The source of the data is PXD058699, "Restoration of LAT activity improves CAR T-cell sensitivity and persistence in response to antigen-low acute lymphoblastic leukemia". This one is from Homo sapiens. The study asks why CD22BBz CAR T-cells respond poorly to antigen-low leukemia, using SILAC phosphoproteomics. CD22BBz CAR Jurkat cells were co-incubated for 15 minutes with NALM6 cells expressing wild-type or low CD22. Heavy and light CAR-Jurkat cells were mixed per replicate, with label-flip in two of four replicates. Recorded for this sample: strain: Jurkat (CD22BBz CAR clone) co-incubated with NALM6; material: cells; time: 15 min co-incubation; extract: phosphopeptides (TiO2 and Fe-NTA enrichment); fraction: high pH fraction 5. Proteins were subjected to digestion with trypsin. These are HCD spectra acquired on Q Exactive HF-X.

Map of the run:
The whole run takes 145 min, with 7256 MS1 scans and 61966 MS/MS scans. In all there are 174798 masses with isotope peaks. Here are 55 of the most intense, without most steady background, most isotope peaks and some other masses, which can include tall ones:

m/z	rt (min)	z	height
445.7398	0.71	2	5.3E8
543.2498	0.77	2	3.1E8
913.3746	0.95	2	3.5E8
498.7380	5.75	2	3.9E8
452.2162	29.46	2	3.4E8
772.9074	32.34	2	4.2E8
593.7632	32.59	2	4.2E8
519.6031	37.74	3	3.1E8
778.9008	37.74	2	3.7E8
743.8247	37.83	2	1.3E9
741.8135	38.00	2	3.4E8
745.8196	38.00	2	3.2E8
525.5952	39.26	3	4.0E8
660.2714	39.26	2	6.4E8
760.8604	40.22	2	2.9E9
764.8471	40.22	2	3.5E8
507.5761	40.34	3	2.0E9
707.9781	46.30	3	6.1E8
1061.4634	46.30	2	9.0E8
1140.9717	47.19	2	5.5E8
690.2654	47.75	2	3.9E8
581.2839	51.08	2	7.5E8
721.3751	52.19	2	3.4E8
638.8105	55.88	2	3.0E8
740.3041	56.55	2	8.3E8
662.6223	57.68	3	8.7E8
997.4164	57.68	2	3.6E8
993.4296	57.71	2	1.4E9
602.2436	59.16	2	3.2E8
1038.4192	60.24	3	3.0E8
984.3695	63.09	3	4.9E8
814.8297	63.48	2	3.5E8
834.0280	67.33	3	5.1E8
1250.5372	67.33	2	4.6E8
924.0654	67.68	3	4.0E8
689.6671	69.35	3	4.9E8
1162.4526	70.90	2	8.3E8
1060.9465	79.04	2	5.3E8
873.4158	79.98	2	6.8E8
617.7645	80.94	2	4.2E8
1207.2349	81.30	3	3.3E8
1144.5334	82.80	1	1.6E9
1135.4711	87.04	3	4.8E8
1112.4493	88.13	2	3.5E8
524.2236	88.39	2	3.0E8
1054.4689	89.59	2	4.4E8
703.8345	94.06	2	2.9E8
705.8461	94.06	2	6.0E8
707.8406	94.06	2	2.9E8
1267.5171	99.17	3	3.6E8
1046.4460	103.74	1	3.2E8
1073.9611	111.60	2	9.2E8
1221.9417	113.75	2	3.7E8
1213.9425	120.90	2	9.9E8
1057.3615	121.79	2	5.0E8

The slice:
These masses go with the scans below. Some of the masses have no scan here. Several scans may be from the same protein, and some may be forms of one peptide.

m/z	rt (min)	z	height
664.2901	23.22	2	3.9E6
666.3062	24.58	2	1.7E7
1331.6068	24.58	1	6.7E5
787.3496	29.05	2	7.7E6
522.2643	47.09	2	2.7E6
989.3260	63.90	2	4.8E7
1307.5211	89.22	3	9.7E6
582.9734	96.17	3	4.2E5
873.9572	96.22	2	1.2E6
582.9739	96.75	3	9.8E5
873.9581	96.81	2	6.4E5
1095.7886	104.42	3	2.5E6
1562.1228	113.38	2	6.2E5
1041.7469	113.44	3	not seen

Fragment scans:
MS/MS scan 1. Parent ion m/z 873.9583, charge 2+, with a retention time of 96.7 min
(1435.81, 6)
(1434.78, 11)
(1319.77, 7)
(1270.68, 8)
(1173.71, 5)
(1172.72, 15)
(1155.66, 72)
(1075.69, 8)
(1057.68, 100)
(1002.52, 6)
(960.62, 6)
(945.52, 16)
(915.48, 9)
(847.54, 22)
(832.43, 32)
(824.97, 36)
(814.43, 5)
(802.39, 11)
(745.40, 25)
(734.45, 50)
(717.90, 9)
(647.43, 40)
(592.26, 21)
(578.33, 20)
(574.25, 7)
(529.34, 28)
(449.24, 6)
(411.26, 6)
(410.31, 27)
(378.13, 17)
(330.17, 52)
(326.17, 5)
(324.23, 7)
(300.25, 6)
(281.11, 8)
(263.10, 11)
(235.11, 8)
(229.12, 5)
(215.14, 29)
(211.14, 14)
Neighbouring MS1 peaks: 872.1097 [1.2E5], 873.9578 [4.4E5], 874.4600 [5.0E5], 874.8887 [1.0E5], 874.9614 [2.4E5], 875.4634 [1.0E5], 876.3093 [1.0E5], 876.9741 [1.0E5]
Best candidate: TLDFDPLLSPAS[+79.9663]PK[+4.0251]R[+6.0201] (very high, 99%)
Explained peaks: 410.31 = y3, 745.40 = y6, 832.43 = y7, 945.52 = y8, 1155.66 = y10, 578.33 = y10^2, 1270.68 = y11, 215.14 = b2, 330.17 = b3, 592.26 = b5, 915.48 = b8, 1002.52 = b9, 647.43 = y6-H3PO4, 734.45 = y7-H3PO4, 814.43 = y7-H2O, 847.54 = y8-H3PO4, 960.62 = y9-H3PO4, 1057.68 = y10-H3PO4, 529.34 = y10-H3PO4^2, 1319.77 = y12-H3PO4, 717.90 = y13-H3PO4^2, 574.25 = b5-H2O, 824.97 = precursor-H3PO4^2, 211.14 = int PL, 229.12 = int LD, 235.11 = int DF-CO, 263.10 = int DF, 324.23 = int PLL, 326.17 = int DPL, 378.13 = int DFD, 411.26 = int PLLS

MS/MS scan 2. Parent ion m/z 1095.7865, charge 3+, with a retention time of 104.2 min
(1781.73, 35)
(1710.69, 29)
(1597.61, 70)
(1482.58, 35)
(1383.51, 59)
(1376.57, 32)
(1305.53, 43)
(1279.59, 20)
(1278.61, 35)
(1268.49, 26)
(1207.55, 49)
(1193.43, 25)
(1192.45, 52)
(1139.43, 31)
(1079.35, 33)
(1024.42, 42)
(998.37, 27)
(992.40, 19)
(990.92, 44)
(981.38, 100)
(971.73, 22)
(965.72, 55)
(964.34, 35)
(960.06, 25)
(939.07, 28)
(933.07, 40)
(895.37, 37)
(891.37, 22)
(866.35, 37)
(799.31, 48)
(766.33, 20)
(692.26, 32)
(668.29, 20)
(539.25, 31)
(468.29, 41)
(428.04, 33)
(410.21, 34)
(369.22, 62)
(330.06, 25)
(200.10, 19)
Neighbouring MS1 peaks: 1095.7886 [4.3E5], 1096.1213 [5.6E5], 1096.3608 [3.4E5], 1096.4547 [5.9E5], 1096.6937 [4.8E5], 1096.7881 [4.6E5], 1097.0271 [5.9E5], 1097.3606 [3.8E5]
Best candidate: R[+6.0201]SEEEEEEDEDVDLAQALLDS[+79.9663]EEENDR[+6.0201] (very high, 99%)
Explained peaks: 410.21 = y3, 539.25 = y4, 668.29 = y5, 964.34 = y7, 1079.35 = y8, 1192.45 = y9, 1305.53 = y10, 1376.57 = y11, 766.33 = b6, 895.37 = b7, 1024.42 = b8, 1139.43 = b9, 1268.49 = b10, 1383.51 = b11, 692.26 = b11^2, 1482.58 = b12, 1597.61 = b13, 799.31 = b13^2, 1710.69 = b14, 1781.73 = b15, 891.37 = b15^2, 990.92 = b17^2, 866.35 = y7-H3PO4, 981.38 = y8-H3PO4, 1207.55 = y10-H3PO4, 1278.61 = y11-H3PO4, 200.10 = int AQ

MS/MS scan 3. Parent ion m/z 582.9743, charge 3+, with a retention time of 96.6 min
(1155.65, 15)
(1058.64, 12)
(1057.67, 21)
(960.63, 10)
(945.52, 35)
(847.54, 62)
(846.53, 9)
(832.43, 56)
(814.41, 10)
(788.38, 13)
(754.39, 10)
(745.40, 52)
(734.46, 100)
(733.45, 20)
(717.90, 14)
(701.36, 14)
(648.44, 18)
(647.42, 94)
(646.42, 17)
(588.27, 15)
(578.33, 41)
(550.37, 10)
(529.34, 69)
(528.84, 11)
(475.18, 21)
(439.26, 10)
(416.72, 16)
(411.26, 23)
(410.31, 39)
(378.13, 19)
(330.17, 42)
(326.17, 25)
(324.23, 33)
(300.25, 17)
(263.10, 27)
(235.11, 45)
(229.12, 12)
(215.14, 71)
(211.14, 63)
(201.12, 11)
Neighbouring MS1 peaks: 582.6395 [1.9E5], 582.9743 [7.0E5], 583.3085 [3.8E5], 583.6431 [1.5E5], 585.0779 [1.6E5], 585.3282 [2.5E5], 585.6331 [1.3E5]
Same neutral mass as scan 1, at another charge and at about the same time. Recurring here: scan 1's b2, b3, y3, y6, y7, y8, y10 and y10^2.
Best candidate: TLDFDPLLSPAS[+79.9663]PK[+4.0251]R[+6.0201] (very high, 99%)
Explained peaks: 410.31 = y3, 745.40 = y6, 832.43 = y7, 416.72 = y7^2, 945.52 = y8, 1155.65 = y10, 578.33 = y10^2, 215.14 = b2, 330.17 = b3, 550.37 = y5-H3PO4, 647.42 = y6-H3PO4, 734.46 = y7-H3PO4, 847.54 = y8-H3PO4, 960.63 = y9-H3PO4, 1057.67 = y10-H3PO4, 529.34 = y10-H3PO4^2, 717.90 = y13-H3PO4^2, 201.12 = int LS, 211.14 = int PL, 229.12 = int LD, 235.11 = int DF-CO, 263.10 = int DF, 324.23 = int PLL, 326.17 = int DPL, 378.13 = int DFD, 411.26 = int PLLS, 439.26 = int DPLL, 475.18 = int DFDP

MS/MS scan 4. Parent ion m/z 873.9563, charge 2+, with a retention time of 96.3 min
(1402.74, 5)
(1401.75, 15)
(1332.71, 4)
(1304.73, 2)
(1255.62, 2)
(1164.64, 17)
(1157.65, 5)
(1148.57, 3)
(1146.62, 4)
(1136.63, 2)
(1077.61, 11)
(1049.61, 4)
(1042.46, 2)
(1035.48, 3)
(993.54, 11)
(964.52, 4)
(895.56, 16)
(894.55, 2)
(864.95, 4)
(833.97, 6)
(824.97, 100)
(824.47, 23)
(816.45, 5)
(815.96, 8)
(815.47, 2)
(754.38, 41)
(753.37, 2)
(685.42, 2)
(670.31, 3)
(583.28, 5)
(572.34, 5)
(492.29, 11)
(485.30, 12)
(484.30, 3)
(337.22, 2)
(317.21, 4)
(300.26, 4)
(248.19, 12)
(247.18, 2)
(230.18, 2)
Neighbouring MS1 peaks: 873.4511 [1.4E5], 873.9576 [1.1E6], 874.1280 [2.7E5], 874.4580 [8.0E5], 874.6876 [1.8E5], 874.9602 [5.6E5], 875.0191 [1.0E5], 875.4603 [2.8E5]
Best candidate: R[+6.0201]TLDFDPLLSPAS[+79.9663]PK[+4.0251] (very high, 99%)
Explained peaks: 248.19 = y2, 583.28 = y5, 670.31 = y6, 993.54 = y9, 1255.62 = y11, 492.29 = b4, 754.38 = b6, 964.52 = b8, 1077.61 = b9, 1164.64 = b10, 1332.71 = b12, 230.18 = y2-H2O, 317.21 = y3-H3PO4, 485.30 = y5-H3PO4, 572.34 = y6-H3PO4, 685.42 = y7-H3PO4, 895.56 = y9-H3PO4, 1157.65 = y11-H3PO4, 1146.62 = b10-H2O, 1401.75 = b13-H3PO4, 1049.61 = a9, 1304.73 = a12, 824.97 = precursor-H3PO4^2, 864.95 = precursor-H2O^2

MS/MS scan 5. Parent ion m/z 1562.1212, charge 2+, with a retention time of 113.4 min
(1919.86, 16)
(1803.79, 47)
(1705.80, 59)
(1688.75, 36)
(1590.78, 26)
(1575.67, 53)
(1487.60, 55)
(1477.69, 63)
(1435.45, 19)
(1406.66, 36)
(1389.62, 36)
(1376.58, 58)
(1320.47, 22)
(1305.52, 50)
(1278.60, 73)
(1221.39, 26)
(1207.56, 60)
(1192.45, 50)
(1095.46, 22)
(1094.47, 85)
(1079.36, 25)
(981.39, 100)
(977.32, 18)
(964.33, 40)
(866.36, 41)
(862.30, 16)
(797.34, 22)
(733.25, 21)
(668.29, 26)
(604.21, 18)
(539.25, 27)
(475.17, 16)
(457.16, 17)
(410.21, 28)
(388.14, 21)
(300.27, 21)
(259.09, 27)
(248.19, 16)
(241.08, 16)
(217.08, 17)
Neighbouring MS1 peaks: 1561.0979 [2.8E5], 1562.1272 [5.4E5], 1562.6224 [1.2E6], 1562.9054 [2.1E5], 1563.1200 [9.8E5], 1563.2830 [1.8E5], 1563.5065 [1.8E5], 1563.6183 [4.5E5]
Relative to scan 2, the neutral mass is about 162.11 Da lighter. The peaks in common include scan 2's y3, y4, y5, y7, y8, y9, y10 and y11. Shifted by that mass: that scan's b6 to 604.21 (b5 here), b7 to 733.25 (b6 here), b8 to 862.30 (b7 here), b9 to 977.32 (b8 here), b11 to 1221.39 (b10 here).
Best candidate: SEEEEEEDEDVDLAQALLDS[+79.9663]EEENDR[+6.0201] (very high, 99%)
Explained peaks: 410.21 = y3, 539.25 = y4, 668.29 = y5, 797.34 = y6, 964.33 = y7, 1079.36 = y8, 1192.45 = y9, 1305.52 = y10, 1376.58 = y11, 1575.67 = y13, 1688.75 = y14, 1803.79 = y15, 217.08 = b2, 475.17 = b4, 604.21 = b5, 733.25 = b6, 862.30 = b7, 977.32 = b8, 1221.39 = b10, 1320.47 = b11, 866.36 = y7-H3PO4, 981.39 = y8-H3PO4, 1094.47 = y9-H3PO4, 1207.56 = y10-H3PO4, 1278.60 = y11-H3PO4, 1406.66 = y12-H3PO4, 1487.60 = y12-NH3, 1477.69 = y13-H3PO4, 1590.78 = y14-H3PO4, 1705.80 = y15-H3PO4, 457.16 = b4-H2O, 241.08 = int EE-H2O, 259.09 = int EE, 388.14 = int EEE

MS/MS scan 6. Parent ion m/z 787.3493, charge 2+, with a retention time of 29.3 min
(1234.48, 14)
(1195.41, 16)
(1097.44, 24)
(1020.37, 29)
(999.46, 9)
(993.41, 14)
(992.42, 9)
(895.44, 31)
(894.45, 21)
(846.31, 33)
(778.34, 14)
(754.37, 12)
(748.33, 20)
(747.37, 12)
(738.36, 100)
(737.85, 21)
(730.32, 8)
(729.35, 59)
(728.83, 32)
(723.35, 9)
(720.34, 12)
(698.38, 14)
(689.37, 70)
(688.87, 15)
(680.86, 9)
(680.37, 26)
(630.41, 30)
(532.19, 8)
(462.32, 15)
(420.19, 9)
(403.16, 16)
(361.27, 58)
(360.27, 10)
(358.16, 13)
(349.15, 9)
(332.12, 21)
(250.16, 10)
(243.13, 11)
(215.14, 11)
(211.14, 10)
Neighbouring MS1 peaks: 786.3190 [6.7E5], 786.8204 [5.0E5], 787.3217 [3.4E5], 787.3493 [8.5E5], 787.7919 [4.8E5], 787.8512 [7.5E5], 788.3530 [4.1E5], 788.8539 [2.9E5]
Best candidate: R[+6.0201]SS[+79.9663]DTSGS[+79.9663]PATPLK[+4.0251] (low, 55%) or R[+6.0201]S[+79.9663]SDTSGS[+79.9663]PATPLK[+4.0251] (very low, 10%) or R[+6.0201]SS[+79.9663]DTS[+79.9663]GSPATPLK[+4.0251] (very low, 10%)
Localization is not certain.
Explained peaks for the leading candidate: 361.27 = y3, 462.32 = y4, 630.41 = y6, 250.16 = b2, 532.19 = b4, 846.31 = b8-H3PO4, 1195.41 = b11-H2O, 738.36 = precursor-H3PO4^2, 778.34 = precursor-H2O^2

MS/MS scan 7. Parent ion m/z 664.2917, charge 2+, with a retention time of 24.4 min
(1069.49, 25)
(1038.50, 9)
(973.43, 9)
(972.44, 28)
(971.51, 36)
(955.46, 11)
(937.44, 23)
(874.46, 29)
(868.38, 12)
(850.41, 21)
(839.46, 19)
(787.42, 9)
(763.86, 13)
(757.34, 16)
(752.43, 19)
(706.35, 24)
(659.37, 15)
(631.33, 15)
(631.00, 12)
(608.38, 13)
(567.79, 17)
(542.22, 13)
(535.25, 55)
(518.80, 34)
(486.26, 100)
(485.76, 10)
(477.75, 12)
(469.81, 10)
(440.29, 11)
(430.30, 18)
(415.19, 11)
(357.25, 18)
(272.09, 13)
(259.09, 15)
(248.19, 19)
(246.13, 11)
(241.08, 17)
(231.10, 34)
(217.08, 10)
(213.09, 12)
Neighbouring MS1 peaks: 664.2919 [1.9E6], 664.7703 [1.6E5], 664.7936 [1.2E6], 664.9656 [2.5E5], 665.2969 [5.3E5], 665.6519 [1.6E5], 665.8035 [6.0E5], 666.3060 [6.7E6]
Best candidate: SSDTSGSPAT[+79.9663]PLK (very high, 99%)
Explained peaks: 357.25 = y3, 706.35 = y6, 850.41 = y8, 937.44 = y9, 1038.50 = y10, 440.29 = y4-H3PO4, 608.38 = y6-H3PO4, 752.43 = y8-H3PO4, 839.46 = y9-H3PO4, 272.09 = b3-H2O

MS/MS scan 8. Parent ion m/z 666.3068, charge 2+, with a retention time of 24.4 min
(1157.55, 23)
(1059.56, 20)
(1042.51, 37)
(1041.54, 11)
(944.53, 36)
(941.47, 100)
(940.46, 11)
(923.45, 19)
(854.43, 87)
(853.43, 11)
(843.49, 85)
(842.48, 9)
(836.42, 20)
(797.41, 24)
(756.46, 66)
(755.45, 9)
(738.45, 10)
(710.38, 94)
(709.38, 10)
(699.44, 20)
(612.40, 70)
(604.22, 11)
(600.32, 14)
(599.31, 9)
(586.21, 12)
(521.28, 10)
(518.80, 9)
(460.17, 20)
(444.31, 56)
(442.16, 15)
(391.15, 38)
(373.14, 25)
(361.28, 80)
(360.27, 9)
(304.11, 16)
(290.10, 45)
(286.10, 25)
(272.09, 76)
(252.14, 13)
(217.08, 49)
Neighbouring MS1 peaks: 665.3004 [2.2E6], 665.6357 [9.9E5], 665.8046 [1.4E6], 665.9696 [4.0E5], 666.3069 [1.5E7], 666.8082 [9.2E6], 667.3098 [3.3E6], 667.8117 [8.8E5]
Against scan 7, this peptide measures about 4.03 Da heavier. Shifted by that mass: that scan's y3 to 361.28, y6 to 710.38, y8 to 854.43, y9 to 941.47, y10 to 1042.51.
Best candidate: SSDTSGSPAT[+79.9663]PLK[+4.0251] (very high, 99%)
Explained peaks: 361.28 = y3, 710.38 = y6, 797.41 = y7, 854.43 = y8, 941.47 = y9, 1042.51 = y10, 1157.55 = y11, 290.10 = b3, 391.15 = b4, 444.31 = y4-H3PO4, 612.40 = y6-H3PO4, 699.44 = y7-H3PO4, 756.46 = y8-H3PO4, 836.42 = y8-H2O, 843.49 = y9-H3PO4, 923.45 = y9-H2O, 944.53 = y10-H3PO4, 1059.56 = y11-H3PO4, 272.09 = b3-H2O, 373.14 = b4-H2O, 460.17 = b5-H2O, 604.22 = b7-H2O, 217.08 = int DT, 286.10 = int SDT-H2O, 304.11 = int SDT

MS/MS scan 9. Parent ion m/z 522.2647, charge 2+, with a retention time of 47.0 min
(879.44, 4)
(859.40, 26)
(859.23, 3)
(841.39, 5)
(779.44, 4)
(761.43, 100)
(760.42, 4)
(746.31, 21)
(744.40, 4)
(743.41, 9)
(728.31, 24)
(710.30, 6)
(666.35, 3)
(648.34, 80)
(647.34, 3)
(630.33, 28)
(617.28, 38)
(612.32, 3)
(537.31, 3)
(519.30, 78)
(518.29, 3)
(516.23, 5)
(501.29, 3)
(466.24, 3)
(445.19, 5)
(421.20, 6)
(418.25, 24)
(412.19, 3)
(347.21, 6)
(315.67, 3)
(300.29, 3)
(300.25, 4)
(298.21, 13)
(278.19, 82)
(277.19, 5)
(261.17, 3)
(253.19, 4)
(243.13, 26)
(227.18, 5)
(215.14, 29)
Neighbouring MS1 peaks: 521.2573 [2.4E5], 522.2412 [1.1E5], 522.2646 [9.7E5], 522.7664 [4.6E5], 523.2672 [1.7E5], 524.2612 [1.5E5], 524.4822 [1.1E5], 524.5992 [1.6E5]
Best candidate: ALLETAS[+79.9663]PR[+6.0201] (very high, 99%)
Explained peaks: 278.19 = y2, 445.19 = y3, 516.23 = y4, 617.28 = y5, 746.31 = y6, 859.40 = y7, 298.21 = b3, 261.17 = y2-NH3, 347.21 = y3-H3PO4, 418.25 = y4-H3PO4, 519.30 = y5-H3PO4, 648.34 = y6-H3PO4, 728.31 = y6-H2O, 761.43 = y7-H3PO4, 841.39 = y7-H2O, 421.20 = y7-H2O^2, 215.14 = int LE-CO, 227.18 = int LL, 243.13 = int LE

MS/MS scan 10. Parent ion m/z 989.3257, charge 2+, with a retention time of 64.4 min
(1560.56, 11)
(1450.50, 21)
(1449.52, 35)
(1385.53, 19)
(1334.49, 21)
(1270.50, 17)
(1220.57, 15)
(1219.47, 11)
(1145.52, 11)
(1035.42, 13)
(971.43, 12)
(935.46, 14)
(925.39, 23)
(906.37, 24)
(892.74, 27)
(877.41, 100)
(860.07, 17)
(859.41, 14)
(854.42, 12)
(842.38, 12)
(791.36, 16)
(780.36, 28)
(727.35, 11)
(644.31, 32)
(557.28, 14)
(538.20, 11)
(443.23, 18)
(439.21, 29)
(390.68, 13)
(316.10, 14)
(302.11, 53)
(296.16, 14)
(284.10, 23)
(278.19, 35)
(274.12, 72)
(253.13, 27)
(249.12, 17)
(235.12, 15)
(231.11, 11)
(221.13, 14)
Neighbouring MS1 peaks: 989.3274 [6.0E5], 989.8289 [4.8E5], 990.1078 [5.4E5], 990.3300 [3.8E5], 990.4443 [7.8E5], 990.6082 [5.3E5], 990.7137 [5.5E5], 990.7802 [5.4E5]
Best candidate: DWEDDS[+79.9663]DEDM[+15.9949]SNFDR[+6.0201] (very high, 99%)
Explained peaks: 296.16 = y2, 443.23 = y3, 557.28 = y4, 644.31 = y5, 906.37 = y7, 1035.42 = y8, 302.11 = b2, 727.35 = y6-CH4SO, 842.38 = y7-CH4SO, 1219.47 = y10-H3PO4, 1334.49 = y11-H3PO4, 1449.52 = y12-H3PO4, 284.10 = b2-H2O, 274.12 = a2

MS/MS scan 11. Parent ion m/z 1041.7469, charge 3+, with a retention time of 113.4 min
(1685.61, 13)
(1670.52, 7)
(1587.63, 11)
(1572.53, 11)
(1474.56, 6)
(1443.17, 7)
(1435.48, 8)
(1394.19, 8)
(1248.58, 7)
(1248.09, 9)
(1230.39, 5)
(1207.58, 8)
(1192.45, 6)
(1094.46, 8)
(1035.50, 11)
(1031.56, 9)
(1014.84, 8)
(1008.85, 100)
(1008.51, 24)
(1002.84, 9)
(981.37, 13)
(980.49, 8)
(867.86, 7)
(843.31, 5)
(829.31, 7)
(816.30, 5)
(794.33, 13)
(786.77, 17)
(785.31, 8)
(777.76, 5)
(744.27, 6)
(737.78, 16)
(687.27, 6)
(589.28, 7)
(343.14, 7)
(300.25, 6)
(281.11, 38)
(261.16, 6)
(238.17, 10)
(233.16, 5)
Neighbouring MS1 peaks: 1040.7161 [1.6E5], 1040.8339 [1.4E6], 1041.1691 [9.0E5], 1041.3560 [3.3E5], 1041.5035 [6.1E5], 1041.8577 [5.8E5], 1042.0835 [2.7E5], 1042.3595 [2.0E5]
Best candidate: SEEEEEEDEDVDLAQALLDS[+79.9663]EEENDR[+6.0201] (low, 60%)
Explained peaks: 1192.45 = y9, 1435.48 = b12, 981.37 = y8-H3PO4, 1094.46 = y9-H3PO4, 1207.58 = y10-H3PO4

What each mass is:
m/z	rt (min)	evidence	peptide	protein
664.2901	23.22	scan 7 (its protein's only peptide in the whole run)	SSDTSGSPAT[+79.9663]PLK	APBB1IP (rests on one peptide)
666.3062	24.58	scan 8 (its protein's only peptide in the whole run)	SSDTSGSPAT[+79.9663]PLK[+4.0251]	APBB1IP (rests on one peptide)
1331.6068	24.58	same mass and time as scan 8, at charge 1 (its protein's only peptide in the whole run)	SSDTSGSPAT[+79.9663]PLK[+4.0251]	APBB1IP (rests on one peptide)
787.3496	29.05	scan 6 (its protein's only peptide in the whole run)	R[+6.0201]SS[+79.9663]DTSGS[+79.9663]PATPLK[+4.0251] (uncertain)	APBB1IP, if the peptide is right (rests on one peptide)
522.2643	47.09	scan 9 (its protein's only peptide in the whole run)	ALLETAS[+79.9663]PR[+6.0201]	CENPT (rests on one peptide)
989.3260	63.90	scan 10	DWEDDS[+79.9663]DEDM[+15.9949]SNFDR[+6.0201]	PTGES3
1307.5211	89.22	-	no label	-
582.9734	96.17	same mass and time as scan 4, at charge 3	R[+6.0201]TLDFDPLLSPAS[+79.9663]PK[+4.0251]	AKIRIN2
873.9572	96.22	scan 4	R[+6.0201]TLDFDPLLSPAS[+79.9663]PK[+4.0251]	AKIRIN2
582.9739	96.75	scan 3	TLDFDPLLSPAS[+79.9663]PK[+4.0251]R[+6.0201]	AKIRIN2
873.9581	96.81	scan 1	TLDFDPLLSPAS[+79.9663]PK[+4.0251]R[+6.0201]	AKIRIN2
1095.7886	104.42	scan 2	R[+6.0201]SEEEEEEDEDVDLAQALLDS[+79.9663]EEENDR[+6.0201]	DCAF11
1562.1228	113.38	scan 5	SEEEEEEDEDVDLAQALLDS[+79.9663]EEENDR[+6.0201]	DCAF11
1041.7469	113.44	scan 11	SEEEEEEDEDVDLAQALLDS[+79.9663]EEENDR[+6.0201] (uncertain)	DCAF11, if the peptide is right

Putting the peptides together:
- Scans 1, 3 and 4: 2 peptides of Akirin-2 (AKIRIN2, Q53H80). These scans cover residues 9-24 of its 203 residues.
- Scans 2 and 5: 2 peptides of Isoform 2 of DDB1- and CUL4-associated factor 11 (DCAF11, Q8TEB1-2). These scans cover residues 29-55 of its 520 residues. Scan 11 may belong here too.